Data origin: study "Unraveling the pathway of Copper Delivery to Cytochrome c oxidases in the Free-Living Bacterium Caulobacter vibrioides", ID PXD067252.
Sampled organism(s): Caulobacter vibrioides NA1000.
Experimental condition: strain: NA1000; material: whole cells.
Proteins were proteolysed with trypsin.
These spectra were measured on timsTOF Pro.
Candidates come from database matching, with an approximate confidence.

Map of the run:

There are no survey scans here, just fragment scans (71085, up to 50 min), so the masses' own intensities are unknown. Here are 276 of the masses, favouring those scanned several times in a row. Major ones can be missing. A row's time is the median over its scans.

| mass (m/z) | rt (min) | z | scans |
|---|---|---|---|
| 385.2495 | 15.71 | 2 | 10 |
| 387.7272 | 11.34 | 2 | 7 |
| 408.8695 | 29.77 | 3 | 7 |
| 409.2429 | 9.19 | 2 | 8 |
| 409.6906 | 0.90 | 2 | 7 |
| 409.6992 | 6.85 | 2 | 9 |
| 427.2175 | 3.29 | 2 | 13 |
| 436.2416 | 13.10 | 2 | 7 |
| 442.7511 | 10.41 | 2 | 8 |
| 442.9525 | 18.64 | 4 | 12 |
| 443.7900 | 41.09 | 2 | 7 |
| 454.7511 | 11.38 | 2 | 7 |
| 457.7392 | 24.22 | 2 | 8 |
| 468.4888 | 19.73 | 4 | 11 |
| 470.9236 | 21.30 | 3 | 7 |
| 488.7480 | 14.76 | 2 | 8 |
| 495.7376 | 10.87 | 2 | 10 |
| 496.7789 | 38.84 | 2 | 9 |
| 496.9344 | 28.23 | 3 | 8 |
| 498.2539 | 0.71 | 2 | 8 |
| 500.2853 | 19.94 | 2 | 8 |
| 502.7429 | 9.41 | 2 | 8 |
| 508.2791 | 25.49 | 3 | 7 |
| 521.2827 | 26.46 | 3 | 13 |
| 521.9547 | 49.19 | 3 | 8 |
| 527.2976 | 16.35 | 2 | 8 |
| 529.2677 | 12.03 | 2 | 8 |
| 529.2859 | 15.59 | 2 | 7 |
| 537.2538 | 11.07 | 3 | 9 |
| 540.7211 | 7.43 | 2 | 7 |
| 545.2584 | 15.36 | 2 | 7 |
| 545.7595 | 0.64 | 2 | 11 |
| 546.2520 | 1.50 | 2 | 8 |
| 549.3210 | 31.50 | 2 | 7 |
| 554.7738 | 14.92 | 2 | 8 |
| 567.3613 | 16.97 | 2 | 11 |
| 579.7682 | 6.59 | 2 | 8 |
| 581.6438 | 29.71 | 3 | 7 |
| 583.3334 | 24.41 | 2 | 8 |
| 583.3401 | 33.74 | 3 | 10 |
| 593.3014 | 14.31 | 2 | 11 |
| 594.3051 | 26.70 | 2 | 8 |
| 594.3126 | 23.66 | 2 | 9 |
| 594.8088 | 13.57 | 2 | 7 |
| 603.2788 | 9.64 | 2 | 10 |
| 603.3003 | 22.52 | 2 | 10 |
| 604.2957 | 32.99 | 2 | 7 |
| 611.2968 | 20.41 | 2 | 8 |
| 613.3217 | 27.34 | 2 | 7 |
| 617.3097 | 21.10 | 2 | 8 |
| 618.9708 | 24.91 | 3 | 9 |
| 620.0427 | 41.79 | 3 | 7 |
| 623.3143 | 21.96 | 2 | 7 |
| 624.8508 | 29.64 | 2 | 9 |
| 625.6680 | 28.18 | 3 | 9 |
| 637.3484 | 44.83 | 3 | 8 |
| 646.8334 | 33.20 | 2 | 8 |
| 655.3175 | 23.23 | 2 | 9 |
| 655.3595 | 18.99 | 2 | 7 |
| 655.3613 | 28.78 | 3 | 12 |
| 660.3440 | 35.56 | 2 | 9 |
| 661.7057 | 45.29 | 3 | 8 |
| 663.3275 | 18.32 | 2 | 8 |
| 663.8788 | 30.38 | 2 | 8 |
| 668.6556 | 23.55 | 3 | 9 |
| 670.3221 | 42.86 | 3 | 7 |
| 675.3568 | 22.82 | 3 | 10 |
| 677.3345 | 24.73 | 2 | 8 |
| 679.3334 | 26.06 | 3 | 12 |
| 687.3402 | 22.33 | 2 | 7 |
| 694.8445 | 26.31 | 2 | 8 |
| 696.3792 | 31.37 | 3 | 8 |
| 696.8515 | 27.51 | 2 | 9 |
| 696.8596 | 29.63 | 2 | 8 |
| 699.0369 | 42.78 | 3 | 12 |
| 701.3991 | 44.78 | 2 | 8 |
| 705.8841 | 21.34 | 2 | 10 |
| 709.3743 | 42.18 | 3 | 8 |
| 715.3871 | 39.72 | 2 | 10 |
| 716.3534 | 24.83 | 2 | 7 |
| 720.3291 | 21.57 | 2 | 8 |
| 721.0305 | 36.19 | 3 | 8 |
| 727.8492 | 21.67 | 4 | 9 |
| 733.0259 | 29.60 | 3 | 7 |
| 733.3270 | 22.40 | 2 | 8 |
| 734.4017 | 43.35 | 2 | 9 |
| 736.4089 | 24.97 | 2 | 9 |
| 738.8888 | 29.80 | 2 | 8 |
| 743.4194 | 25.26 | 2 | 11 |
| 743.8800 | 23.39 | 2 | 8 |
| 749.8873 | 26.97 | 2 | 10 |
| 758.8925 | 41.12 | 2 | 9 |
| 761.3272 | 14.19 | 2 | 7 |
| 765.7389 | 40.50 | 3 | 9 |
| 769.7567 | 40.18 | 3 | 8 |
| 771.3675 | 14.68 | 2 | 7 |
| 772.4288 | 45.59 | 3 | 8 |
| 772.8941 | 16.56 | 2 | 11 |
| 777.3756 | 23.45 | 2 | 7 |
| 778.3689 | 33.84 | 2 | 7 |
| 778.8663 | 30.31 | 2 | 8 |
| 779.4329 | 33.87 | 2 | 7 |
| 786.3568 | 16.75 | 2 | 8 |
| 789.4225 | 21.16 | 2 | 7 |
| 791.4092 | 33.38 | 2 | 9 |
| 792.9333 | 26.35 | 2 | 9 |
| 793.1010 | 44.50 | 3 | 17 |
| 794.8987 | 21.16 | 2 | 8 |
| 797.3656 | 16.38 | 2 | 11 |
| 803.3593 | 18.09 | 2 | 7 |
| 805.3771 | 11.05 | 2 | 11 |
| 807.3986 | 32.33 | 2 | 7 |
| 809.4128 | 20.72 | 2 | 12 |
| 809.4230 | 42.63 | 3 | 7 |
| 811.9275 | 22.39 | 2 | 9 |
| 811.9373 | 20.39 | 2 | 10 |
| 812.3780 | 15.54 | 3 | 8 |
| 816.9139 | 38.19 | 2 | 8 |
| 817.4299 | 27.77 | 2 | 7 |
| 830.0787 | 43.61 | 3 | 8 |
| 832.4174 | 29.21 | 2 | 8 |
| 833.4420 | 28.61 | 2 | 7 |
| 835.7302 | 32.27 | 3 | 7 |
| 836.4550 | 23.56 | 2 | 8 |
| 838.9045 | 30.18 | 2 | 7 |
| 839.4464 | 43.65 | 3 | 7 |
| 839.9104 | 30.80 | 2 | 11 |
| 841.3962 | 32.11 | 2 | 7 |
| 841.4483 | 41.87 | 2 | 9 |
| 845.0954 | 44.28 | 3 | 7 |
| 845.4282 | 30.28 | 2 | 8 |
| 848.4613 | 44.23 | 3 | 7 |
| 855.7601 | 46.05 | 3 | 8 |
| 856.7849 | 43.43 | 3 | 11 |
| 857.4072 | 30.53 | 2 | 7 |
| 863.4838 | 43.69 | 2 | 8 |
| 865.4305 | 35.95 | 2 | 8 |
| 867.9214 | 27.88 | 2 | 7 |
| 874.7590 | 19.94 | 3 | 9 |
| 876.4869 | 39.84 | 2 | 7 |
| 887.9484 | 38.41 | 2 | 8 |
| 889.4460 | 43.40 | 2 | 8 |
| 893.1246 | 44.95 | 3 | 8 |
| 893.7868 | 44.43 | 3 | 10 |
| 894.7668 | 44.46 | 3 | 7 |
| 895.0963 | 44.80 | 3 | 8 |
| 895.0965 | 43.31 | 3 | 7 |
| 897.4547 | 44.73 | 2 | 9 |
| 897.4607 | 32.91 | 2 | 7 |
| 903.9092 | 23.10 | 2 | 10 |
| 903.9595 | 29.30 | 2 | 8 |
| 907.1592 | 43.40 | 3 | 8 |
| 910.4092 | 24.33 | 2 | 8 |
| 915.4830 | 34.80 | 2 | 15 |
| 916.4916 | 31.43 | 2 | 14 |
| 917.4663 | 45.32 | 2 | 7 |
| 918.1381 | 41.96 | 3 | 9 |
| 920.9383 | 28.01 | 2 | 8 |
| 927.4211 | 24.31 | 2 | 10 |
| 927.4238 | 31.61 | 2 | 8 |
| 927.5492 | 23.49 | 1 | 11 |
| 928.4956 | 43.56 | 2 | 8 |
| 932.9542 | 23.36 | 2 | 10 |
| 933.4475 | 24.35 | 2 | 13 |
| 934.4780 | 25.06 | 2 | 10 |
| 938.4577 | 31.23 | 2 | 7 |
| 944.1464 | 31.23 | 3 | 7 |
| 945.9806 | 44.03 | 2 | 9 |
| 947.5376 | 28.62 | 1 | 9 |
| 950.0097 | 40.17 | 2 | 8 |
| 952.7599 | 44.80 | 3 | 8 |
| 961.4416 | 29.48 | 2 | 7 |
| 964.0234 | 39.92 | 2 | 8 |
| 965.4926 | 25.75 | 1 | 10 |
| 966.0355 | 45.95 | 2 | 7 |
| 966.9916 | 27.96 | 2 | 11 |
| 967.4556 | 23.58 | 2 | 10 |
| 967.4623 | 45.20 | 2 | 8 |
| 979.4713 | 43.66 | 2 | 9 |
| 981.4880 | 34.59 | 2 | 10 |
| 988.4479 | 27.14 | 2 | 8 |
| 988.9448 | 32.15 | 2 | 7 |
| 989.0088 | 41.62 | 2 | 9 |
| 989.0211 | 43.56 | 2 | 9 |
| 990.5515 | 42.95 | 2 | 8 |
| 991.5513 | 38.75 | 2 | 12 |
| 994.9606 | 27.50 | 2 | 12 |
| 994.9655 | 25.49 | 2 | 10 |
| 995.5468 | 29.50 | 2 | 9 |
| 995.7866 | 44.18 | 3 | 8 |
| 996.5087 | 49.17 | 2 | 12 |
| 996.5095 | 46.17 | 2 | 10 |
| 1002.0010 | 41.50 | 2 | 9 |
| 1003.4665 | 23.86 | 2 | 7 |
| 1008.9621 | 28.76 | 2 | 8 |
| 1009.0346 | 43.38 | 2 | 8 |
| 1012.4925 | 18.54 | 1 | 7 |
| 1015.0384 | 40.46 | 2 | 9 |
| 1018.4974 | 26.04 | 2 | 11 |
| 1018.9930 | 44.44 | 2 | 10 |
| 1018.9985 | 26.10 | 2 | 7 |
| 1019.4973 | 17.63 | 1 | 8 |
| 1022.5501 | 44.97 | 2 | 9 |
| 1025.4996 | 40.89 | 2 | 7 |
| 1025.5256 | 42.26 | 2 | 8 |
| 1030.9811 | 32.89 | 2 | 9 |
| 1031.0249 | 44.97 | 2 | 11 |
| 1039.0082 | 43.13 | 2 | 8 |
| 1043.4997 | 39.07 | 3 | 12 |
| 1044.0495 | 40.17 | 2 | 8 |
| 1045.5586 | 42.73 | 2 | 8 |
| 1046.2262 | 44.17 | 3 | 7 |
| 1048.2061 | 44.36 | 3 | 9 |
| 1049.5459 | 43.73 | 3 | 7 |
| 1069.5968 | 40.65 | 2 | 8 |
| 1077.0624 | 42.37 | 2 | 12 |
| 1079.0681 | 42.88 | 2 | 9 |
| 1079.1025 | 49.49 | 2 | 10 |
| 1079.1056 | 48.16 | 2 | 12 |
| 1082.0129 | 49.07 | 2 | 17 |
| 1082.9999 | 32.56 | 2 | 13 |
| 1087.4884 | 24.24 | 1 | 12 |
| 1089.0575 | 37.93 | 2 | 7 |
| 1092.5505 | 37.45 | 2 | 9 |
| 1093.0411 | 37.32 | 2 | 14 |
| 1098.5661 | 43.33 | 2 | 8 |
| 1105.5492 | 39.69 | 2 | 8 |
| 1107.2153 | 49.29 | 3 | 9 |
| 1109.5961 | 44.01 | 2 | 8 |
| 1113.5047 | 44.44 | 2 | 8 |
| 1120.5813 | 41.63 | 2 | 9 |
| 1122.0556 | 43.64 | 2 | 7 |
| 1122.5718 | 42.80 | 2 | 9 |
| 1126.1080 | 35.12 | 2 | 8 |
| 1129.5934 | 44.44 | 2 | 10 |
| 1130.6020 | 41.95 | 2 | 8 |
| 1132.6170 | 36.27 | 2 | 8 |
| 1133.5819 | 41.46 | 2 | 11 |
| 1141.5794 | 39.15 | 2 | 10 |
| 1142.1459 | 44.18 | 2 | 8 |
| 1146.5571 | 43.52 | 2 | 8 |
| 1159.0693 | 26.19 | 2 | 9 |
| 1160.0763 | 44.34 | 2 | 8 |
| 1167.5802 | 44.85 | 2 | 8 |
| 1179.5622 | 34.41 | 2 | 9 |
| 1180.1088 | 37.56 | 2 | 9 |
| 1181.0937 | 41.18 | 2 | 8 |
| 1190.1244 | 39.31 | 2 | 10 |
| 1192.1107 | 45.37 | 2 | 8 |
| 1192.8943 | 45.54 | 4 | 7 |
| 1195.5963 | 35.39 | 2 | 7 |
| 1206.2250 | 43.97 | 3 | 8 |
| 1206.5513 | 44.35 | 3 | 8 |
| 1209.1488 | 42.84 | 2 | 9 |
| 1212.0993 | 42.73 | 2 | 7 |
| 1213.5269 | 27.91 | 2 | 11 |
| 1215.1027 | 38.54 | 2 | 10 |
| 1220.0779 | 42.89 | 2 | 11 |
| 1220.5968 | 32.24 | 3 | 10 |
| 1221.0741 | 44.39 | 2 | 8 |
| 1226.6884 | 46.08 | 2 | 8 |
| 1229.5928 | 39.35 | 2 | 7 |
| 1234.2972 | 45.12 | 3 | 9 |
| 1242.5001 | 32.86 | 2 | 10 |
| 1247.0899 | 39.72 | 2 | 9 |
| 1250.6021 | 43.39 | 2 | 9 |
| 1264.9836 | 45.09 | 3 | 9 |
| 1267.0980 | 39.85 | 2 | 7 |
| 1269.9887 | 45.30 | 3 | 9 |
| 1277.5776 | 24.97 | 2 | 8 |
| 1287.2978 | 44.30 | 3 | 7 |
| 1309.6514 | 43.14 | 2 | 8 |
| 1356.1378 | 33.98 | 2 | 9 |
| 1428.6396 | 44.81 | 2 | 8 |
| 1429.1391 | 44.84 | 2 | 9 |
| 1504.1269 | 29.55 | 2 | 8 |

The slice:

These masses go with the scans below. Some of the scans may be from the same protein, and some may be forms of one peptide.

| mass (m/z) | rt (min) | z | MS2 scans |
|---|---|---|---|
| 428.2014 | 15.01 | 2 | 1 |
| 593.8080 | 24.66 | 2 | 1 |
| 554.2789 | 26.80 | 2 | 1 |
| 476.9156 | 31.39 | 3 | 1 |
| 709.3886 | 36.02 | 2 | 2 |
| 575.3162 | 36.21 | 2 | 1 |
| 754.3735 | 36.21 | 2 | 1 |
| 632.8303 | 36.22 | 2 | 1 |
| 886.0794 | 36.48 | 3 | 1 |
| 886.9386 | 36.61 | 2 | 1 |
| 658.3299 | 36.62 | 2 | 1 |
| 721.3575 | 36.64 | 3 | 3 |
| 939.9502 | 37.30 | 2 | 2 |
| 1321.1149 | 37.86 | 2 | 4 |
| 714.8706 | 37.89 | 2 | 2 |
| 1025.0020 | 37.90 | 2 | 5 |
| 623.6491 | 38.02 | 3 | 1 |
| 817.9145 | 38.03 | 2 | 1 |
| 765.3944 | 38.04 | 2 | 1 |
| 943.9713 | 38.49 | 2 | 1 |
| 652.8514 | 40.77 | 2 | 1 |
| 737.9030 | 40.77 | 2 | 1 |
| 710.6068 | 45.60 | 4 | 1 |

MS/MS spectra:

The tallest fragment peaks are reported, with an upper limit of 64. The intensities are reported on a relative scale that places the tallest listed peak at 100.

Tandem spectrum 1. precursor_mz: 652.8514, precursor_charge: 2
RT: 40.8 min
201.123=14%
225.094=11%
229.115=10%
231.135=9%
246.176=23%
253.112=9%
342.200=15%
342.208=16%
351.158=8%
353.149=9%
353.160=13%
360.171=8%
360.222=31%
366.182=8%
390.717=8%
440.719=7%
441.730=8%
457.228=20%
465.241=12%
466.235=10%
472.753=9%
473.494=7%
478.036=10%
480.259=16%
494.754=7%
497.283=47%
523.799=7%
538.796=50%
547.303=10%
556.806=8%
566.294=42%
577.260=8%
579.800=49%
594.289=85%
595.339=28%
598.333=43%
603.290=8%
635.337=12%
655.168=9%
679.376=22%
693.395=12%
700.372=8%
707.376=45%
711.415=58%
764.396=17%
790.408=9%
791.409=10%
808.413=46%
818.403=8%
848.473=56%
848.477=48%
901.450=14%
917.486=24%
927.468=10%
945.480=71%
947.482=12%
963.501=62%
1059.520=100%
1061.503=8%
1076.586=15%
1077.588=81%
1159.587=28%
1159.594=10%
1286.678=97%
What it could be: {"DLLDHLTHNVK": "high"}
From: 4-hydroxyphenylpyruvate dioxygenase (CCNA_02616, A0A0H3CB33)
Fragment matches: 201.123 [a(2)] | 229.115 [b(2)] | 246.176 [y(2)] | 342.200 [b(3)] | 360.222 [y(3)] | 457.228 [b(4)] | 480.259 [y(4)-17] | 497.283 [y(4)] | 538.796 [y(9)(2+)] | 566.294 [a(5)] | 579.800 [b(10)(2+)] | 594.289 [b(5)] | 595.339 [y(10)(2+)] | 598.333 [y(5)] | 679.376 [a(6)] | 693.395 [y(6)-18] | 707.376 [b(6)] | 711.415 [y(6)] | 790.408 [b(7)-18] | 808.413 [b(7)] | 848.473 [y(7)] | 917.486 [a(8)] | 927.468 [b(8)-18] | 945.480 [b(8)] | 963.501 [y(8)] | 1059.520 [b(9)] | 1076.586 [y(9)]

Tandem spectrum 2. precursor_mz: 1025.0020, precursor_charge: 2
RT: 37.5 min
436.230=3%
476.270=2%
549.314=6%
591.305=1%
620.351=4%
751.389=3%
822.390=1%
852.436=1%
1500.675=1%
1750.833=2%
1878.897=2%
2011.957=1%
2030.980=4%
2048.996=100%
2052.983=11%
What it could be: {"GIQHLAMTTDNIYDTVEK": "high"}
From: 4-hydroxyphenylpyruvate dioxygenase (CCNA_02616, A0A0H3CB33)
Fragment matches: 436.230 [b(4)] | 476.270 [y(4)] | 549.314 [b(5)] | 591.305 [y(5)] | 620.351 [b(6)] | 751.389 [b(7)] | 852.436 [b(8)] | 1500.675 [y(13)] | 1750.833 [y(15)] | 1878.897 [y(16)] | 2048.996 [precursor]

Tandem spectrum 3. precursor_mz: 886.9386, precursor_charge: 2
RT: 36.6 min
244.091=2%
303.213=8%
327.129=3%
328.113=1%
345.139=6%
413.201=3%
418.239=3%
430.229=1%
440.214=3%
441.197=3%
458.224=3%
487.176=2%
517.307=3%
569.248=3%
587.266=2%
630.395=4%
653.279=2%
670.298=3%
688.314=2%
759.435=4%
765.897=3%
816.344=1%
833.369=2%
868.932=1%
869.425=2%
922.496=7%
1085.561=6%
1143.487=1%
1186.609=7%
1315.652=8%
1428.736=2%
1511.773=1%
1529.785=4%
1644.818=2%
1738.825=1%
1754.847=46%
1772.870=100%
What it could be: {"QDTIETYYELVDKR": "high"}
From: 4-hydroxyphenylpyruvate dioxygenase (CCNA_02616, A0A0H3CB33)
Fragment matches: 244.091 [b(2)] | 303.213 [y(2)] | 327.129 [b(3)-18] | 328.113 [b(3)-17] | 345.139 [b(3)] | 418.239 [y(3)] | 430.229 [a(4)] | 440.214 [b(4)-18] | 441.197 [b(4)-17] | 458.224 [b(4)] | 517.307 [y(4)] | 569.248 [b(5)-18] | 587.266 [b(5)] | 630.395 [y(5)] | 670.298 [b(6)-18] | 688.314 [b(6)] | 759.435 [y(6)] | 833.369 [b(7)-18] | 922.496 [y(7)] | 1085.561 [y(8)] | 1143.487 [b(9)] | 1186.609 [y(9)] | 1315.652 [y(10)] | 1428.736 [y(11)] | 1511.773 [y(12)-18] | 1529.785 [y(12)] | 1644.818 [y(13)] | 1772.870 [precursor]

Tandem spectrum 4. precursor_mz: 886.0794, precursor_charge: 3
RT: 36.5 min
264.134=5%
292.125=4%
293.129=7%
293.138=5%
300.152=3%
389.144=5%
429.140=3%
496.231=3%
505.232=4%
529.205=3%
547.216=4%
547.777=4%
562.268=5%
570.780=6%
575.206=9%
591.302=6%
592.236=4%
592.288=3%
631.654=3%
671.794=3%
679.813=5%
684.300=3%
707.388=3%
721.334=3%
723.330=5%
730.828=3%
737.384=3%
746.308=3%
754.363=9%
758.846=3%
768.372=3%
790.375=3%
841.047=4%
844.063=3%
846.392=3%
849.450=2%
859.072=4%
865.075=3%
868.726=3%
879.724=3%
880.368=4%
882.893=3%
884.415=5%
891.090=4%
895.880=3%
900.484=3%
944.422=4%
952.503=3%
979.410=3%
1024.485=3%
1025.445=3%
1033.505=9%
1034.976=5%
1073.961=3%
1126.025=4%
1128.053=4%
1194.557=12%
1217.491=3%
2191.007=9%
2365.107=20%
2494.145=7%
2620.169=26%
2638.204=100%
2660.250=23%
What it could be: {"QYNGEGIQHLAM[+15.9949]TTDNIYDTVEK": "fairly high"}
From: 4-hydroxyphenylpyruvate dioxygenase (CCNA_02616, A0A0H3CB33)
Fragment matches: 264.134 [a(2)] | 292.125 [b(2)] | 389.144 [b(3)-17] | 505.232 [b(9)-18(2+)] | 562.268 [b(10)-17(2+)] | 570.780 [b(10)(2+)] | 575.206 [b(5)-17] | 591.302 [y(5)] | 592.236 [b(5)] | 679.813 [b(12)(2+)] | 721.334 [b(13)-18(2+)] | 723.330 [y(12)(2+)] | 754.363 [y(6)] | 758.846 [y(13)(2+)] | 849.450 [y(7)-18] | 1024.485 [y(18)-17(2+)] | 1126.025 [y(20)(2+)] | 1194.557 [b(11)-17] | 2365.107 [y(21)]

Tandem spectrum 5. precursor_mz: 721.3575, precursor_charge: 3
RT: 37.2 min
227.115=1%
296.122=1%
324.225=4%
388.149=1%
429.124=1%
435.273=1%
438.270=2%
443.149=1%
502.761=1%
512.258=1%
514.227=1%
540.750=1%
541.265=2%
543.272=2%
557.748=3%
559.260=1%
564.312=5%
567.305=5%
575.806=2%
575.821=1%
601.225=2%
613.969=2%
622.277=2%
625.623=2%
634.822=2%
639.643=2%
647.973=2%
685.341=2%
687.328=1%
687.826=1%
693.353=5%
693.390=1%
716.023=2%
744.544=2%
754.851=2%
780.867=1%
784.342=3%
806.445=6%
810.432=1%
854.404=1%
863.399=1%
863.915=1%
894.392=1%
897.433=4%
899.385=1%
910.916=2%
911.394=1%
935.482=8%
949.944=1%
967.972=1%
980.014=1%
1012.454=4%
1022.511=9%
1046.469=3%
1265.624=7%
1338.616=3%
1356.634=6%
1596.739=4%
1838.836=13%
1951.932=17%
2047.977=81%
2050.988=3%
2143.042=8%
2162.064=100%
What it could be: {"IPLNESQDDKSQ[+0.9840]IEEFIR": "high"}
From: 4-hydroxyphenylpyruvate dioxygenase (CCNA_02616, A0A0H3CB33)
Fragment matches: 324.225 [b(3)] | 435.273 [y(3)] | 438.270 [b(4)] | 502.761 [y(8)-18(2+)] | 564.312 [y(4)] | 567.305 [b(5)] | 575.806 [y(9)(2+)] | 693.353 [y(5)] | 754.851 [y(12)(2+)] | 806.445 [y(6)] | 854.404 [y(14)-17(2+)] | 897.433 [b(8)] | 910.916 [y(15)-18(2+)] | 911.394 [y(15)-17(2+)] | 935.482 [y(7)] | 1012.454 [b(9)] | 1022.511 [y(8)] | 1265.624 [y(10)] | 1338.616 [b(12)-18] | 1356.634 [b(12)] | 1838.836 [y(15)] | 1951.932 [y(16)] | 2162.064 [precursor]

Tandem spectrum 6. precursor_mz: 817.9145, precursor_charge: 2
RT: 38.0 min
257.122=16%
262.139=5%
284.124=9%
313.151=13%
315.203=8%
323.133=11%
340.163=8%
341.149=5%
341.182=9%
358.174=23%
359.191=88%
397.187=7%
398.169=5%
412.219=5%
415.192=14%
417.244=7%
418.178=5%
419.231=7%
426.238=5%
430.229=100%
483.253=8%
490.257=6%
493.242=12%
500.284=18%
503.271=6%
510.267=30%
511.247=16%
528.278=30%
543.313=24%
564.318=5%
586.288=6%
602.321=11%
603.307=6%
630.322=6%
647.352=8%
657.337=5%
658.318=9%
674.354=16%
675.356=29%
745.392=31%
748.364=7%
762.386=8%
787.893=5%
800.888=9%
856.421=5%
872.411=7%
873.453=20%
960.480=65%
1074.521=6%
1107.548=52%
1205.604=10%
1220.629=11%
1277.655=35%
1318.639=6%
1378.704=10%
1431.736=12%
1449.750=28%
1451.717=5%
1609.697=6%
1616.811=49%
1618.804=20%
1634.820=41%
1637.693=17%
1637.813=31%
What it could be: {"GQATGLFSQAMIAPDK": "high"}
From: 4-hydroxyphenylpyruvate dioxygenase (CCNA_02616, A0A0H3CB33)
Fragment matches: 257.122 [b(3)] | 262.139 [y(2)] | 284.124 [int(APD)] | 340.163 [b(4)-18] | 341.149 [b(4)-17] | 341.182 [y(3)-18] | 358.174 [b(4)] | 359.191 [y(3)] | 397.187 [b(5)-18] | 398.169 [b(5)-17] | 412.219 [y(4)-18] | 415.192 [b(5)] | 418.178 [int(SQAM)] | 419.231 [int(TGLF)] | 430.229 [y(4)] | 500.284 [a(6)] | 510.267 [b(6)-18] | 511.247 [b(6)-17] | 528.278 [b(6)] | 543.313 [y(5)] | 630.322 [y(12)-18(2+)] | 647.352 [a(7)] | 657.337 [b(7)-18] | 658.318 [b(7)-17] | 674.354 [y(6)] | 675.356 [b(7)] | 745.392 [y(7)] | 762.386 [b(8)] | 856.421 [y(8)-17] | 872.411 [b(9)-18] | 873.453 [y(8)] | 960.480 [y(9)] | 1074.521 [b(11)-18] | 1107.548 [y(10)] | 1205.604 [b(12)] | 1220.629 [y(11)] | 1277.655 [y(12)] | 1378.704 [y(13)] | 1431.736 [y(14)-18] | 1449.750 [y(14)] | 1634.820 [precursor]

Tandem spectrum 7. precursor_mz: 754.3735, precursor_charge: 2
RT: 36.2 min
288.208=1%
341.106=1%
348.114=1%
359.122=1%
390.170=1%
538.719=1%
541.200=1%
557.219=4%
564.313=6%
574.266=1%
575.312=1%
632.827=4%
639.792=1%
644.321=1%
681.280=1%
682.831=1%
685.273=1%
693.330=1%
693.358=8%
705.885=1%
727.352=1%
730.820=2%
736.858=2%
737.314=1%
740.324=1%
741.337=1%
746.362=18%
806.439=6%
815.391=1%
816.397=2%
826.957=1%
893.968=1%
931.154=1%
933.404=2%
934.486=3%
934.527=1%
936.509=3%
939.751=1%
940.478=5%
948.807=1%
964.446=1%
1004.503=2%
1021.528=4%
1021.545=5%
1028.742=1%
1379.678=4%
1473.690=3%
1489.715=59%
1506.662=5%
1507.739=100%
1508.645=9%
Relative to scan 5, this peptide measures about 654.32 Da lighter. Recurring here: that scan's y(4), y(5) and y(6).
What it could be: {"QDDKSQIEEFIR": "high"}
From: 4-hydroxyphenylpyruvate dioxygenase (CCNA_02616, A0A0H3CB33)
Fragment matches: 288.208 [y(2)] | 341.106 [b(3)-18] | 359.122 [b(3)] | 557.219 [b(5)-17] | 564.313 [y(4)] | 575.312 [y(9)(2+)] | 632.827 [y(10)(2+)] | 685.273 [b(6)-17] | 693.358 [y(5)] | 806.439 [y(6)] | 815.391 [b(7)] | 934.486 [y(7)] | 1004.503 [y(8)-17] | 1021.528 [y(8)] | 1379.678 [y(11)] | 1507.739 [precursor]

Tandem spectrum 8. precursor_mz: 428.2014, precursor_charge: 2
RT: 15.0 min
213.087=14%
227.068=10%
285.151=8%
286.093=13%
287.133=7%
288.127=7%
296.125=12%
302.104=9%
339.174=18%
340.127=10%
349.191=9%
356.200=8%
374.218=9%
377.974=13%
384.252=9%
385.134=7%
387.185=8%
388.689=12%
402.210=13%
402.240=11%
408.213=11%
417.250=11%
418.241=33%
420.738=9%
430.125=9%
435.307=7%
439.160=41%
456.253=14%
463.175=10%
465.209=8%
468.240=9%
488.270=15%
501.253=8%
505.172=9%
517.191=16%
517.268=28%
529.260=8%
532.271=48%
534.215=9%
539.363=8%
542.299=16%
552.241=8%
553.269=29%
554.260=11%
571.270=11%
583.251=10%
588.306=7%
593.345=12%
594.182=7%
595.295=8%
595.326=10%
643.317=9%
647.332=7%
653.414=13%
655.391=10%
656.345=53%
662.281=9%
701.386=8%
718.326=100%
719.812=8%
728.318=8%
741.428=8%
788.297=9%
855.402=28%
What it could be: {"HGEDLER": "fairly high"}
From: 4-hydroxyphenylpyruvate dioxygenase (CCNA_02616, A0A0H3CB33)
Fragment matches: 287.133 [y(2)-17] | 417.250 [y(3)] | 439.160 [b(4)] | 532.271 [y(4)] | 552.241 [b(5)] | 643.317 [y(5)-18] | 718.326 [y(6)]

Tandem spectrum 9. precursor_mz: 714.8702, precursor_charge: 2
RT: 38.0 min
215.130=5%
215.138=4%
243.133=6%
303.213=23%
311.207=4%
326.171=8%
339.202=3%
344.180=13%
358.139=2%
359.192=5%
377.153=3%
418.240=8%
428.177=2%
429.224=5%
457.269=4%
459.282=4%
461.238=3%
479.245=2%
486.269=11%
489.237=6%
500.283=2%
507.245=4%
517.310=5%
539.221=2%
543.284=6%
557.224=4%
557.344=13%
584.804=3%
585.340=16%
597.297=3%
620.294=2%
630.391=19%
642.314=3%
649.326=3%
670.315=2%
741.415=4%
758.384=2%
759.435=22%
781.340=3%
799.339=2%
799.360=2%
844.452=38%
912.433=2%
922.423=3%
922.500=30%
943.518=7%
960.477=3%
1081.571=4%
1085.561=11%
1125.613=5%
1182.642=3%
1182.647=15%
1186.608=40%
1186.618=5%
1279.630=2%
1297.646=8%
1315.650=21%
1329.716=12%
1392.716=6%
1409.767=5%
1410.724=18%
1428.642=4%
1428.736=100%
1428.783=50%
Against scan 3, the neutral mass is about 344.14 Da lighter. Shared peaks include scan 3's y(3), y(4), y(5), y(6), y(7), y(8), y(9) and y(10). Moved by the same mass: that scan's b(5) to 243.133 (b(2) here), b(6) to 344.180 (b(3) here).
What it could be: {"IETYYELVDKR": "high"}
From: 4-hydroxyphenylpyruvate dioxygenase (CCNA_02616, A0A0H3CB33)
Fragment matches: 215.138 [a(2)] | 243.133 [b(2)] | 303.213 [y(2)] | 326.171 [b(3)-18] | 344.180 [b(3)] | 418.240 [y(3)] | 489.237 [b(4)-18] | 500.283 [y(4)-17] | 507.245 [b(4)] | 517.310 [y(4)] | 543.284 [y(8)(2+)] | 557.224 [int(ETYY)] | 584.804 [y(9)-18(2+)] | 630.391 [y(5)] | 649.326 [y(10)-18(2+)] | 759.435 [y(6)] | 781.340 [b(6)-18] | 912.433 [b(7)] | 922.500 [y(7)] | 1085.561 [y(8)] | 1186.608 [y(9)] | 1297.646 [y(10)-18] | 1315.650 [y(10)] | 1428.736 [precursor]

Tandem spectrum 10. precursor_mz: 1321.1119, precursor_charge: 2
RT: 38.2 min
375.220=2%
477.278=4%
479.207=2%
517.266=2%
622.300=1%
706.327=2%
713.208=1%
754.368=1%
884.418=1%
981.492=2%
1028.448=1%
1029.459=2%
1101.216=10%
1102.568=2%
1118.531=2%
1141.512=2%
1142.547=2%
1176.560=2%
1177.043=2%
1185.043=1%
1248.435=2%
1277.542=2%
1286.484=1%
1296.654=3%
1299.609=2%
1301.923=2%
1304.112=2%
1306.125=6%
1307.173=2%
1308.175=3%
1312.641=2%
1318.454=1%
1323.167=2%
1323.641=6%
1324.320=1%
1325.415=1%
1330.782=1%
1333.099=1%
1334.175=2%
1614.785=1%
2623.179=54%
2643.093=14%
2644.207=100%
What it could be: {"QYNGEGIQ[+0.9840]HLAMTTDNIYDTVEK": "very low", "QYN[+0.9840]GEGIQHLAMTTDNIYDTVEK": "very low", "QYNGEGIQHLAMTTDN[+0.9840]IYDTVEK": "very low"}
The doubt is over which residue is modified.
From: 4-hydroxyphenylpyruvate dioxygenase (CCNA_02616, A0A0H3CB33), if the peptide is right
Fragment matches for the first candidate: 375.220 [y(3)] | 706.327 [y(12)-18(2+)] | 754.368 [y(6)] | 981.492 [y(8)] | 1028.448 [b(9)] | 1118.531 [y(20)(2+)] | 1141.512 [b(10)]

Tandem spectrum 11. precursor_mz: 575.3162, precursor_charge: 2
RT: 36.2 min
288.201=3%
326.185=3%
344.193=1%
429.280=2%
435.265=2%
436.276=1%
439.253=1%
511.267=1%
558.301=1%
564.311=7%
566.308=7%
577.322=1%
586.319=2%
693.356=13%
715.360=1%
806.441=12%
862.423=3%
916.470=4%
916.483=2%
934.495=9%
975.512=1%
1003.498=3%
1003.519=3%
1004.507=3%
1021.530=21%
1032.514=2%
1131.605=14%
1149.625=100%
Relative to scan 7, the neutral mass is about 358.11 Da lighter. Recurring here: that scan's y(2), y(4), y(5), y(6), y(7) and y(8).
What it could be: {"KSQIEEFIR": "high"}
From: 4-hydroxyphenylpyruvate dioxygenase (CCNA_02616, A0A0H3CB33)
Fragment matches: 288.201 [y(2)] | 326.185 [b(3)-18] | 344.193 [b(3)] | 435.265 [y(3)] | 511.267 [y(8)(2+)] | 564.311 [y(4)] | 566.308 [precursor-18(2+)] | 586.319 [b(5)] | 693.356 [y(5)] | 715.360 [b(6)] | 806.441 [y(6)] | 862.423 [b(7)] | 916.483 [y(7)-18] | 934.495 [y(7)] | 975.512 [b(8)] | 1003.519 [y(8)-18] | 1004.507 [y(8)-17] | 1021.530 [y(8)] | 1149.625 [precursor]

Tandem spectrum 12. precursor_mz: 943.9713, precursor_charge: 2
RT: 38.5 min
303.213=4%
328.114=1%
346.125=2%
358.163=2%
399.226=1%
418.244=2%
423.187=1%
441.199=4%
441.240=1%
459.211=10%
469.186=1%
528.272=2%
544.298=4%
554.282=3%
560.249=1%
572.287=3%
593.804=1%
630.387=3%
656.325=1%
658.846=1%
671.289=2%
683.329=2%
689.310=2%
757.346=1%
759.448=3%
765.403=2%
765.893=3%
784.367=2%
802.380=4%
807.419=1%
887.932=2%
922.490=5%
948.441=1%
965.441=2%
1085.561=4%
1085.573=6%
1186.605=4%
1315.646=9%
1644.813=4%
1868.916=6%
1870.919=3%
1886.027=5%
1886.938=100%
Against scan 3, the neutral mass is about 114.07 Da heavier. Shared peaks include that scan's y(3), y(5), y(6), y(7), y(8), y(9), y(10) and y(13). Moved by the same mass: that scan's b(2) to 358.163 (b(3) here), b(3) to 459.211 (b(4) here), b(4) to 572.287 (b(5) here), b(6) to 802.380 (b(7) here).
What it could be: {"LQ[+0.9840]DTIETYYELVDKR": "fairly high"}
From: 4-hydroxyphenylpyruvate dioxygenase (CCNA_02616, A0A0H3CB33)
Fragment matches: 303.213 [y(2)] | 328.114 [int(Q[+0.9840]DT-18)] | 346.125 [int(Q[+0.9840]DT)] | 358.163 [b(3)] | 418.244 [y(3)] | 441.199 [b(4)-18] | 459.211 [b(4)] | 544.298 [a(5)] | 554.282 [b(5)-18] | 572.287 [b(5)] | 593.804 [y(9)(2+)] | 630.387 [y(5)] | 683.329 [b(6)-18] | 759.448 [y(6)] | 765.403 [y(12)(2+)] | 784.367 [b(7)-18] | 802.380 [b(7)] | 922.490 [y(7)] | 965.441 [b(8)] | 1085.561 [y(8)] | 1186.605 [y(9)] | 1315.646 [y(10)] | 1644.813 [y(13)] | 1886.938 [precursor]

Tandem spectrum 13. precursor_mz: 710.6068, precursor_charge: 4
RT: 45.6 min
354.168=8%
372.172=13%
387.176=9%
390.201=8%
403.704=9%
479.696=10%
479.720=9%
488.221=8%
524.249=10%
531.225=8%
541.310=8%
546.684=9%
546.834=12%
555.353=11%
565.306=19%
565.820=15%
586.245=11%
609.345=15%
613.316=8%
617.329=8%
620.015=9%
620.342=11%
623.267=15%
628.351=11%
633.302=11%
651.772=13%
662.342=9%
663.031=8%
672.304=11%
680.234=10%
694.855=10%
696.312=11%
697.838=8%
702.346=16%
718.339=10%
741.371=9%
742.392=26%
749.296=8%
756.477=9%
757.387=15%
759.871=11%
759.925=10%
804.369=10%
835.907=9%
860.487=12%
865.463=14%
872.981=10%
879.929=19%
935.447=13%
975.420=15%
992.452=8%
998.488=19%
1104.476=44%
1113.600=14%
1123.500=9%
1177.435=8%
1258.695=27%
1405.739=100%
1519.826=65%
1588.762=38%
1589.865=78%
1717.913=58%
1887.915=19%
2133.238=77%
What it could be: {"KGNEGFGNGNFQALFESIELDQIRR": "fairly high"}
From: 4-hydroxyphenylpyruvate dioxygenase (CCNA_02616, A0A0H3CB33)
Fragment matches: 479.696 [b(10)-17(2+)] | 488.221 [b(10)(2+)] | 633.302 [b(6)] | 672.304 [b(7)-18] | 694.855 [y(11)-17(2+)] | 759.925 [y(12)(2+)] | 804.369 [b(8)] | 975.420 [b(10)] | 1104.476 [b(11)-18] | 1258.695 [y(10)] | 1405.739 [y(11)] | 1589.865 [y(13)] | 1717.913 [y(14)]

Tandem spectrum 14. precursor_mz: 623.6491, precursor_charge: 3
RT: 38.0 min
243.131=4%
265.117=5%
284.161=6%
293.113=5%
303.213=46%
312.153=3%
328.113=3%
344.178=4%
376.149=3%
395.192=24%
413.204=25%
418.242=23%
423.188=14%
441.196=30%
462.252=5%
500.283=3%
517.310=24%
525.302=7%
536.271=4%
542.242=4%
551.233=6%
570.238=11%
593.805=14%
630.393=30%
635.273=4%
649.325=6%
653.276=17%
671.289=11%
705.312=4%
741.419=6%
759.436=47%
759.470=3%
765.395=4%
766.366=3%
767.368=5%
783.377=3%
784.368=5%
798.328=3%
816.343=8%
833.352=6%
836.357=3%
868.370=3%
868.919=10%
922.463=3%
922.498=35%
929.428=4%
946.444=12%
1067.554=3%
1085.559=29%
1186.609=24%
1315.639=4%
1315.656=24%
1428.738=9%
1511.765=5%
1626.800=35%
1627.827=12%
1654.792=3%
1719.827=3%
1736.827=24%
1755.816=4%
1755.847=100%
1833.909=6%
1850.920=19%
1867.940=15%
Against scan 12, the neutral mass is about 18.00 Da lighter. Recurring here: scan 12's y(5), y(6), y(7), y(8), y(9), y(9)(2+), y(10) and y(12)(2+). Moved by the same mass: that scan's b(7) to 784.368.
What it could be: {"LQ[-17.0265]DTIETYYELVDKR": "medium"}
From: 4-hydroxyphenylpyruvate dioxygenase (CCNA_02616, A0A0H3CB33), if the peptide is right
Fragment matches: 265.117 [int(TY)] | 293.113 [int(YE)] | 303.213 [y(2)] | 312.153 [a(3)] | 328.113 [int(Q[-17.0265]DT)] | 344.178 [int(TIE)] | 413.204 [a(4)] | 418.242 [y(3)] | 423.188 [b(4)-18] | 441.196 [b(4)] | 500.283 [y(4)-17] | 517.310 [y(4)] | 536.271 [b(5)-18] | 593.805 [y(9)(2+)] | 630.393 [y(5)] | 649.325 [y(10)-18(2+)] | 741.419 [y(6)-18] | 759.436 [y(6)] | 765.395 [y(12)(2+)] | 766.366 [b(7)-18] | 784.368 [b(7)] | 922.498 [y(7)] | 929.428 [b(8)-18] | 1067.554 [y(8)-18] | 1085.559 [y(8)] | 1186.609 [y(9)] | 1315.656 [y(10)] | 1428.738 [y(11)] | 1511.765 [y(12)-18] | 1626.800 [y(13)-18] | 1755.847 [y(14)]

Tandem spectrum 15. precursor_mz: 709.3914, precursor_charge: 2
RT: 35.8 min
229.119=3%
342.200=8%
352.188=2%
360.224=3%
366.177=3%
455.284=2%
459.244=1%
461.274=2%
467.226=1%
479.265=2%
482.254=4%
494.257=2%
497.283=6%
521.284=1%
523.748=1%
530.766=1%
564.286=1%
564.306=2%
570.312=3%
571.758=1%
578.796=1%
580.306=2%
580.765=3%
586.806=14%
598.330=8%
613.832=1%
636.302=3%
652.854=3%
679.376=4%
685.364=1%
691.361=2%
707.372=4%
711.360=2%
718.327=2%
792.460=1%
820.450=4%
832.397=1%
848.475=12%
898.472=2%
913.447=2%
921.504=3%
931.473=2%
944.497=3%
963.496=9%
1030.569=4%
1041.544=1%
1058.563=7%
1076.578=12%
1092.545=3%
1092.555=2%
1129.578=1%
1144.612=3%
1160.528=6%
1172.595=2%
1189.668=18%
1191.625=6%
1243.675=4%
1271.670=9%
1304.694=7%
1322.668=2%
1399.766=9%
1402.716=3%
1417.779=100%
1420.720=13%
Relative to scan 1, this peptide measures about 113.08 Da heavier. Shared peaks include that scan's y(3), y(4), y(5), y(7), y(8) and y(9). Moved by the same mass: scan 1's b(2) to 342.200 (b(3) here), b(3) to 455.284 (b(4) here), b(4) to 570.312 (b(5) here), b(5) to 707.372 (b(6) here), b(6) to 820.450 (b(7) here).
What it could be: {"LDLLDHLTHNVK": "high"}
From: 4-hydroxyphenylpyruvate dioxygenase (CCNA_02616, A0A0H3CB33)
Fragment matches: 229.119 [b(2)] | 342.200 [b(3)] | 360.224 [y(3)] | 366.177 [int(LDH)] | 455.284 [b(4)] | 467.226 [int(DHLT)] | 482.254 [y(8)(2+)] | 497.283 [y(4)] | 570.312 [b(5)] | 586.806 [b(10)(2+)] | 598.330 [y(5)] | 652.854 [y(11)(2+)] | 679.376 [a(6)] | 707.372 [b(6)] | 792.460 [a(7)] | 820.450 [b(7)] | 848.475 [y(7)] | 921.504 [b(8)] | 963.496 [y(8)] | 1030.569 [a(9)] | 1058.563 [b(9)] | 1076.578 [y(9)] | 1144.612 [a(10)] | 1172.595 [b(10)] | 1189.668 [y(10)] | 1243.675 [a(11)] | 1271.670 [b(11)] | 1304.694 [y(11)] | 1417.779 [precursor]

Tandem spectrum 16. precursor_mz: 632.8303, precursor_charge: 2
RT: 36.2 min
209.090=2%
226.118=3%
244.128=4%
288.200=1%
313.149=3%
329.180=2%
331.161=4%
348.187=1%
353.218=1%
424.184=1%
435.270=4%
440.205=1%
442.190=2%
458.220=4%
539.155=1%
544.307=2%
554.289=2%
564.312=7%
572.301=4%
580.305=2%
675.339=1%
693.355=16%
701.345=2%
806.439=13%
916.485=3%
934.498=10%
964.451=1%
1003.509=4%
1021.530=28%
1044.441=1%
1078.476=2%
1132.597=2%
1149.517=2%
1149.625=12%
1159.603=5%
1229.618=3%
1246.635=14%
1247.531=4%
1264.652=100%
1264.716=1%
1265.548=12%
Compared with scan 11, the neutral mass is about 115.03 Da heavier. Shared peaks include scan 11's y(2), y(3), y(4), y(5), y(6), y(7) and y(8). Moved by the same mass: scan 11's b(5) to 701.345 (b(6) here).
What it could be: {"DKSQIEEFIR": "high"}
From: 4-hydroxyphenylpyruvate dioxygenase (CCNA_02616, A0A0H3CB33)
Fragment matches: 226.118 [b(2)-18] | 244.128 [b(2)] | 288.200 [y(2)] | 313.149 [b(3)-18] | 329.180 [int(SQI)] | 331.161 [b(3)] | 435.270 [y(3)] | 442.190 [b(4)-17] | 458.220 [int(SQIE)] | 544.307 [a(5)] | 554.289 [b(5)-18] | 564.312 [y(4)] | 572.301 [b(5)] | 675.339 [y(5)-18] | 693.355 [y(5)] | 701.345 [b(6)] | 806.439 [y(6)] | 916.485 [y(7)-18] | 934.498 [y(7)] | 1021.530 [y(8)] | 1132.597 [y(9)-17] | 1149.625 [y(9)] | 1264.652 [precursor]

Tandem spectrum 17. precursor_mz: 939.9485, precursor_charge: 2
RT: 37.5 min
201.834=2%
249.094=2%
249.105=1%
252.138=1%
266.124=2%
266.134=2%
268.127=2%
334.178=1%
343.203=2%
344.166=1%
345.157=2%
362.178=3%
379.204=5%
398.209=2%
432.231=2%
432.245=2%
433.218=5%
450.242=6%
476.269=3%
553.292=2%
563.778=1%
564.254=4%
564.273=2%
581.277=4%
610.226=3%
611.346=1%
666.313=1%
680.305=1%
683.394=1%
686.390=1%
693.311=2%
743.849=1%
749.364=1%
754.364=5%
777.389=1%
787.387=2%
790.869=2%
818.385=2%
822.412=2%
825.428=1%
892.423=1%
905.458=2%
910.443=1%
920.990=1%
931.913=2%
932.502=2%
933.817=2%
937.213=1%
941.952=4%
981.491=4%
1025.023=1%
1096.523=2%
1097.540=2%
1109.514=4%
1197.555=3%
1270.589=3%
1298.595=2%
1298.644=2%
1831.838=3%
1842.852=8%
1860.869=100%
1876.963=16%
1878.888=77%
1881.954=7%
Relative to scan 2, the neutral mass is about 170.11 Da lighter. Shared peaks include scan 2's y(4). Moved by the same mass: scan 2's b(4) to 266.124 (b(2) here), b(5) to 379.204 (b(3) here), b(6) to 450.242 (b(4) here), b(7) to 581.277 (b(5) here).
What it could be: {"QHLAMTTDNIYDTVEK": "high"}
From: 4-hydroxyphenylpyruvate dioxygenase (CCNA_02616, A0A0H3CB33)
Fragment matches: 249.094 [b(2)-17] | 266.124 [b(2)] | 362.178 [b(3)-17] | 379.204 [b(3)] | 432.231 [b(4)-18] | 433.218 [b(4)-17] | 450.242 [b(4)] | 476.269 [y(4)] | 553.292 [a(5)] | 564.254 [b(5)-17] | 581.277 [b(5)] | 693.311 [b(12)-18(2+)] | 743.849 [b(13)-18(2+)] | 754.364 [y(6)] | 981.491 [y(8)] | 1096.523 [y(9)] | 1197.555 [y(10)] | 1270.589 [b(11)-18] | 1298.595 [y(11)] | 1878.888 [precursor]

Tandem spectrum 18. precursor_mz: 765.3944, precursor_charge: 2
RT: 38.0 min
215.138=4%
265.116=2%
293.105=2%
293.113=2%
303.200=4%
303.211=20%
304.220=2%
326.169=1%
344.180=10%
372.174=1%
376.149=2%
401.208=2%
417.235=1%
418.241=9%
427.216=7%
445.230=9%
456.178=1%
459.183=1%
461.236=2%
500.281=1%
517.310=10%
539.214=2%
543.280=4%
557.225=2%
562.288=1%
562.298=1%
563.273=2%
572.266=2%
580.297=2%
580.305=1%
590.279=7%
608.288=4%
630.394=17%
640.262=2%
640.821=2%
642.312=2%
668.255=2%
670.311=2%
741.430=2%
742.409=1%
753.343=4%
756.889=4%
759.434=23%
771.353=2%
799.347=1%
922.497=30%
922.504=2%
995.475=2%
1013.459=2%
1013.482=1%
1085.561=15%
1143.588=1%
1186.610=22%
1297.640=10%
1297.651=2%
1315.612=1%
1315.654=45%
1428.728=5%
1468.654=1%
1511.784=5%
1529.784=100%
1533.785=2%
Against scan 9, the neutral mass is about 101.05 Da heavier. The peaks in common include scan 9's y(4), y(5), y(6), y(7), y(8), y(8)(2+), y(9) and y(10). Shifted by that mass: that scan's b(2) to 344.180 (b(3) here), b(3) to 445.230 (b(4) here), b(4) to 608.288 (b(5) here), b(7) to 1013.482 (b(8) here).
What it could be: {"TIETYYELVDKR": "high"}
From: 4-hydroxyphenylpyruvate dioxygenase (CCNA_02616, A0A0H3CB33)
Fragment matches: 215.138 [b(2)] | 265.116 [int(TY)] | 293.113 [int(YE)] | 303.211 [y(2)] | 326.169 [b(3)-18] | 344.180 [b(3)] | 401.208 [y(3)-17] | 417.235 [a(4)] | 418.241 [y(3)] | 427.216 [b(4)-18] | 445.230 [b(4)] | 456.178 [int(YYE)] | 500.281 [y(4)-17] | 517.310 [y(4)] | 543.280 [y(8)(2+)] | 557.225 [int(ETYY)] | 580.297 [a(5)] | 590.279 [b(5)-18] | 608.288 [b(5)] | 630.394 [y(5)] | 741.430 [y(6)-18] | 742.409 [y(6)-17] | 753.343 [b(6)-18] | 756.889 [precursor-17(2+)] | 759.434 [y(6)] | 771.353 [b(6)] | 922.497 [y(7)] | 995.475 [b(8)-18] | 1013.482 [b(8)] | 1085.561 [y(8)] | 1186.610 [y(9)] | 1297.640 [y(10)-18] | 1315.654 [y(10)] | 1428.728 [y(11)] | 1529.784 [precursor]

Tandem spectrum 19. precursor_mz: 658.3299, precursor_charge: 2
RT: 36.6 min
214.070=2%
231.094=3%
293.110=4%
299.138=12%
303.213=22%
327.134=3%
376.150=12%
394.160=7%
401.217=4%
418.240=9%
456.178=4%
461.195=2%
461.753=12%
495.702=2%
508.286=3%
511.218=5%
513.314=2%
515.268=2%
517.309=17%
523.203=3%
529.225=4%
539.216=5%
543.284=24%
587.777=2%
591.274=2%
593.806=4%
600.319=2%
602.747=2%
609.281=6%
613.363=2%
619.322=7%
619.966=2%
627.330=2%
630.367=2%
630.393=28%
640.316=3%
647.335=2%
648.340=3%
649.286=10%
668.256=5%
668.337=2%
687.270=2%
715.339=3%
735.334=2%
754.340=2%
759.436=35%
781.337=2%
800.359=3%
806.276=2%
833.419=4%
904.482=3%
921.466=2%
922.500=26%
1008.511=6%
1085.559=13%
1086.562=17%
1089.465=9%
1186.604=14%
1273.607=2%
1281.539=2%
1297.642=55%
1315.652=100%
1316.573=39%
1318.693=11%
Relative to scan 9, this peptide measures about 113.08 Da lighter. The peaks in common include scan 9's y(3), y(4), y(5), y(6), y(7), y(8), y(8)(2+) and y(9). Shifted by that mass: that scan's b(3) to 231.094 (b(2) here), b(4) to 394.160 (b(3) here).
What it could be: {"ETYYELVDKR": "high"}
From: 4-hydroxyphenylpyruvate dioxygenase (CCNA_02616, A0A0H3CB33)
Fragment matches: 231.094 [b(2)] | 299.138 [int(YY-28)] | 303.213 [y(2)] | 327.134 [int(YY)] | 376.150 [b(3)-18] | 394.160 [b(3)] | 401.217 [y(3)-17] | 418.240 [y(3)] | 456.178 [int(YYE)] | 461.753 [y(7)(2+)] | 517.309 [y(4)] | 539.216 [b(4)-18] | 543.284 [y(8)(2+)] | 593.806 [y(9)(2+)] | 613.363 [y(5)-17] | 630.393 [y(5)] | 668.256 [b(5)-18] | 759.436 [y(6)] | 781.337 [b(6)-18] | 904.482 [y(7)-18] | 922.500 [y(7)] | 1085.559 [y(8)] | 1086.562 [y(8) M+1] | 1186.604 [y(9)] | 1315.652 [precursor]

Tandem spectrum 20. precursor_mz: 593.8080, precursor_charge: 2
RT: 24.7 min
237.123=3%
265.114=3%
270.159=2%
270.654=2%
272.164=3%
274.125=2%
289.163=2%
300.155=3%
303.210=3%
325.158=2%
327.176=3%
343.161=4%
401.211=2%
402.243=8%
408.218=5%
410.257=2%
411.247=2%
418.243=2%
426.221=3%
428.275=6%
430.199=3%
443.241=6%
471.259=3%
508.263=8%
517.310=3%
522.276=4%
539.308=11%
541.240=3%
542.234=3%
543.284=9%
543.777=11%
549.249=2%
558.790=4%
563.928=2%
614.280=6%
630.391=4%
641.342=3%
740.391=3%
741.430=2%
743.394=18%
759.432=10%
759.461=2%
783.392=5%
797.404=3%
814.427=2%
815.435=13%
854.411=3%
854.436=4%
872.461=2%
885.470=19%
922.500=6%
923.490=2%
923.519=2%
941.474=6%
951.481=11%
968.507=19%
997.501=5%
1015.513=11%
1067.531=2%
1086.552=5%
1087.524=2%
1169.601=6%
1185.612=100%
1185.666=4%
Compared with scan 19, this peptide measures about 129.04 Da lighter. The peaks in common include that scan's y(2), y(3), y(4), y(5), y(6), y(7) and y(8)(2+). Shifted by that mass: that scan's b(3) to 265.114 (b(2) here).
What it could be: {"TYYELVDKR": "fairly high"}
From: 4-hydroxyphenylpyruvate dioxygenase (CCNA_02616, A0A0H3CB33)
Fragment matches: 237.123 [a(2)] | 265.114 [b(2)] | 303.210 [y(2)] | 401.211 [y(3)-17] | 418.243 [y(3)] | 517.310 [y(4)] | 543.284 [y(8)(2+)] | 630.391 [y(5)] | 741.430 [y(6)-18] | 759.432 [y(6)] | 922.500 [y(7)] | 1067.531 [y(8)-18]

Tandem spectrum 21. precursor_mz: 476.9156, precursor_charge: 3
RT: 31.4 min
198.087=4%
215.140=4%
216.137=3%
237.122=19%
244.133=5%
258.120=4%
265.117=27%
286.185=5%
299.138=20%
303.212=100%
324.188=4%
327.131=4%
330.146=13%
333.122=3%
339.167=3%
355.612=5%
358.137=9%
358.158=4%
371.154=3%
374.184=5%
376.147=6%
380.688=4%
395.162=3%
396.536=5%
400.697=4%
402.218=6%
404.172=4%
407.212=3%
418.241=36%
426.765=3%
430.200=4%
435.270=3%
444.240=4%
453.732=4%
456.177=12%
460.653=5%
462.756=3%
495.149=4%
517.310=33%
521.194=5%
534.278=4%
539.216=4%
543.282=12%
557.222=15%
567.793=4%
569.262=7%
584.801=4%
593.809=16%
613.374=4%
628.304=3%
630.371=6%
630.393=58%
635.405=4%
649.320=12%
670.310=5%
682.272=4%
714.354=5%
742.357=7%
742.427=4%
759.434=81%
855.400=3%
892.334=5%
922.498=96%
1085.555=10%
Same neutral mass as scan 9, at another charge, but 7 min earlier. Shared peaks include that scan's y(2), y(3), y(4), y(5), y(6), y(7), y(8) and y(8)(2+).
What it could be: {"IETYYELVDKR": "high"}
From: 4-hydroxyphenylpyruvate dioxygenase (CCNA_02616, A0A0H3CB33)
Fragment matches: 215.140 [a(2)] | 237.122 [int(TY-28)] | 265.117 [int(TY)] | 286.185 [y(2)-17] | 299.138 [int(YY-28)] | 303.212 [y(2)] | 327.131 [int(YY)] | 418.241 [y(3)] | 456.177 [int(YYE)] | 517.310 [y(4)] | 534.278 [y(8)-18(2+)] | 543.282 [y(8)(2+)] | 557.222 [int(ETYY)] | 569.262 [int(YYEL)] | 584.801 [y(9)-18(2+)] | 593.809 [y(9)(2+)] | 630.393 [y(5)] | 649.320 [y(10)-18(2+)] | 670.310 [b(5)] | 759.434 [y(6)] | 922.498 [y(7)] | 1085.555 [y(8)]

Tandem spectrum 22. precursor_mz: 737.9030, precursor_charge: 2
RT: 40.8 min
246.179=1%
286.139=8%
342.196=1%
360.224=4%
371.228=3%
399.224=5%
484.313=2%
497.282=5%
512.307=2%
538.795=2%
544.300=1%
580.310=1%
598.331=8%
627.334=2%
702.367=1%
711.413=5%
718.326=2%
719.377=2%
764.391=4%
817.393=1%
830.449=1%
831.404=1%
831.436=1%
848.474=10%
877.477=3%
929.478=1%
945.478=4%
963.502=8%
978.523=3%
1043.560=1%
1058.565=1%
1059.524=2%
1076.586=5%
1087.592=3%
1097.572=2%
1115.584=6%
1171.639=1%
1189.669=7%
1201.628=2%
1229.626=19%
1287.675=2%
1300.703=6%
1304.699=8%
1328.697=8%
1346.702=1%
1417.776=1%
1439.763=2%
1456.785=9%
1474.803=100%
Compared with scan 15, the neutral mass is about 57.02 Da heavier. Shared peaks include that scan's y(3), y(4), y(5), y(7), y(8), y(9), y(10) and y(11). Moved by the same mass: scan 15's b(2) to 286.139 (b(3) here), b(3) to 399.224 (b(4) here), b(4) to 512.307 (b(5) here), b(5) to 627.334 (b(6) here), b(6) to 764.391 (b(7) here).
What it could be: {"GLDLLDHLTHNVK": "high"}
From: 4-hydroxyphenylpyruvate dioxygenase (CCNA_02616, A0A0H3CB33)
Fragment matches: 246.179 [y(2)] | 286.139 [b(3)] | 360.224 [y(3)] | 371.228 [a(4)] | 399.224 [b(4)] | 484.313 [a(5)] | 497.282 [y(4)] | 512.307 [b(5)] | 538.795 [y(9)(2+)] | 598.331 [y(5)] | 627.334 [b(6)] | 711.413 [y(6)] | 764.391 [b(7)] | 848.474 [y(7)] | 877.477 [b(8)] | 963.502 [y(8)] | 978.523 [b(9)] | 1058.565 [y(9)-18] | 1076.586 [y(9)] | 1087.592 [a(10)] | 1097.572 [b(10)-18] | 1115.584 [b(10)] | 1189.669 [y(10)] | 1201.628 [a(11)] | 1229.626 [b(11)] | 1287.675 [y(11)-17] | 1300.703 [a(12)] | 1304.699 [y(11)] | 1328.697 [b(12)] | 1417.776 [y(12)] | 1474.803 [precursor]

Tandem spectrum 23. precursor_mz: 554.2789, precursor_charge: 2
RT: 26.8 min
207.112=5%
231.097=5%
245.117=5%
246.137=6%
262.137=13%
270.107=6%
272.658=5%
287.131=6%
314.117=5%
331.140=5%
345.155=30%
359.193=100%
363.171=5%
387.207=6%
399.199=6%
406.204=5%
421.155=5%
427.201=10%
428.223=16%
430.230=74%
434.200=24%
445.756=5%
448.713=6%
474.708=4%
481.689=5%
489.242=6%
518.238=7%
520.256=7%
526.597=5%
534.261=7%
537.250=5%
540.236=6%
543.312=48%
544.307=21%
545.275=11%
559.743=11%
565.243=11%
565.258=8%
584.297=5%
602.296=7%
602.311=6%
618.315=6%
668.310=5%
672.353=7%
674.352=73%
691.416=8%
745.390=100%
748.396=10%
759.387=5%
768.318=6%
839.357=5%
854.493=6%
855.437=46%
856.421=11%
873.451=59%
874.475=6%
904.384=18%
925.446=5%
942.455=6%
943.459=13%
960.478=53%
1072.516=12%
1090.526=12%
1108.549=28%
Relative to scan 6, this peptide measures about 527.27 Da lighter. Recurring here: that scan's y(2), y(3), y(4), y(5), y(6), y(7), y(8) and y(9).
What it could be: {"FSQAMIAPDK": "high"}
From: 4-hydroxyphenylpyruvate dioxygenase (CCNA_02616, A0A0H3CB33)
Fragment matches: 207.112 [a(2)] | 245.117 [y(2)-17] | 262.137 [y(2)] | 331.140 [int(QAM)] | 345.155 [b(3)-18] | 359.193 [y(3)] | 363.171 [b(3)] | 387.207 [int(AMIA)] | 428.223 [y(8)-18(2+)] | 430.230 [y(4)] | 434.200 [b(4)] | 537.250 [a(5)] | 543.312 [y(5)] | 545.275 [precursor-18(2+)] | 565.243 [b(5)] | 674.352 [y(6)] | 745.390 [y(7)] | 855.437 [y(8)-18] | 856.421 [y(8)-17] | 873.451 [y(8)] | 943.459 [y(9)-17] | 960.478 [y(9)]

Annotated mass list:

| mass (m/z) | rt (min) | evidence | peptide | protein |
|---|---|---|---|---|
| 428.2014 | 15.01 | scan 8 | HGEDLER | 4-hydroxyphenylpyruvate dioxygenase (A0A0H3CB33) |
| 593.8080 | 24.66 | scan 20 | TYYELVDKR | 4-hydroxyphenylpyruvate dioxygenase (A0A0H3CB33) |
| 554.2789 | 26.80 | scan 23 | FSQAMIAPDK | 4-hydroxyphenylpyruvate dioxygenase (A0A0H3CB33) |
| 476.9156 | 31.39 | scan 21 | IETYYELVDKR | 4-hydroxyphenylpyruvate dioxygenase (A0A0H3CB33) |
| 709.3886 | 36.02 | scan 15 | LDLLDHLTHNVK | 4-hydroxyphenylpyruvate dioxygenase (A0A0H3CB33) |
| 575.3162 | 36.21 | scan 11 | KSQIEEFIR | 4-hydroxyphenylpyruvate dioxygenase (A0A0H3CB33) |
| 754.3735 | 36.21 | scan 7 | QDDKSQIEEFIR | 4-hydroxyphenylpyruvate dioxygenase (A0A0H3CB33) |
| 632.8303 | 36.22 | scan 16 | DKSQIEEFIR | 4-hydroxyphenylpyruvate dioxygenase (A0A0H3CB33) |
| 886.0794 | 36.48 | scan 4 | QYNGEGIQHLAM[+15.9949]TTDNIYDTVEK | 4-hydroxyphenylpyruvate dioxygenase (A0A0H3CB33) |
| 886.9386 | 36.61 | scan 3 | QDTIETYYELVDKR | 4-hydroxyphenylpyruvate dioxygenase (A0A0H3CB33) |
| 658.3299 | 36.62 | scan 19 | ETYYELVDKR | 4-hydroxyphenylpyruvate dioxygenase (A0A0H3CB33) |
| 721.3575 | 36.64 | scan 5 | IPLNESQDDKSQ[+0.9840]IEEFIR | 4-hydroxyphenylpyruvate dioxygenase (A0A0H3CB33) |
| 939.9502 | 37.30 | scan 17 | QHLAMTTDNIYDTVEK | 4-hydroxyphenylpyruvate dioxygenase (A0A0H3CB33) |
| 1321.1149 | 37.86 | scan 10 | QYNGEGIQ[+0.9840]HLAMTTDNIYDTVEK (only a guess) | 4-hydroxyphenylpyruvate dioxygenase (A0A0H3CB33), if the peptide is right |
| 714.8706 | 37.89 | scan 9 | IETYYELVDKR | 4-hydroxyphenylpyruvate dioxygenase (A0A0H3CB33) |
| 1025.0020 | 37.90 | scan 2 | GIQHLAMTTDNIYDTVEK | 4-hydroxyphenylpyruvate dioxygenase (A0A0H3CB33) |
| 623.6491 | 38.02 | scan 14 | LQ[-17.0265]DTIETYYELVDKR (uncertain) | 4-hydroxyphenylpyruvate dioxygenase (A0A0H3CB33), if the peptide is right |
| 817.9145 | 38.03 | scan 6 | GQATGLFSQAMIAPDK | 4-hydroxyphenylpyruvate dioxygenase (A0A0H3CB33) |
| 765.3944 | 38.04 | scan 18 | TIETYYELVDKR | 4-hydroxyphenylpyruvate dioxygenase (A0A0H3CB33) |
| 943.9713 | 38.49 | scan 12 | LQ[+0.9840]DTIETYYELVDKR | 4-hydroxyphenylpyruvate dioxygenase (A0A0H3CB33) |
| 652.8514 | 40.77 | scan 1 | DLLDHLTHNVK | 4-hydroxyphenylpyruvate dioxygenase (A0A0H3CB33) |
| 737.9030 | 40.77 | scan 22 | GLDLLDHLTHNVK | 4-hydroxyphenylpyruvate dioxygenase (A0A0H3CB33) |
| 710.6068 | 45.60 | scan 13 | KGNEGFGNGNFQALFESIELDQIRR | 4-hydroxyphenylpyruvate dioxygenase (A0A0H3CB33) |

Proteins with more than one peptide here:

- Scans 1, 2, 3, 4, 5, 6, 7, 8, 9, 11, 12, 13, 15, 16, 17, 18, 19, 20, 21, 22 and 23: 20 peptides of 4-hydroxyphenylpyruvate dioxygenase (CCNA_02616, A0A0H3CB33). These scans cover residues 158-170, 197-212, 216-256, 264-278, 282-288 and 326-350 of its 357 residues. Scans 10 and 14 may belong here too.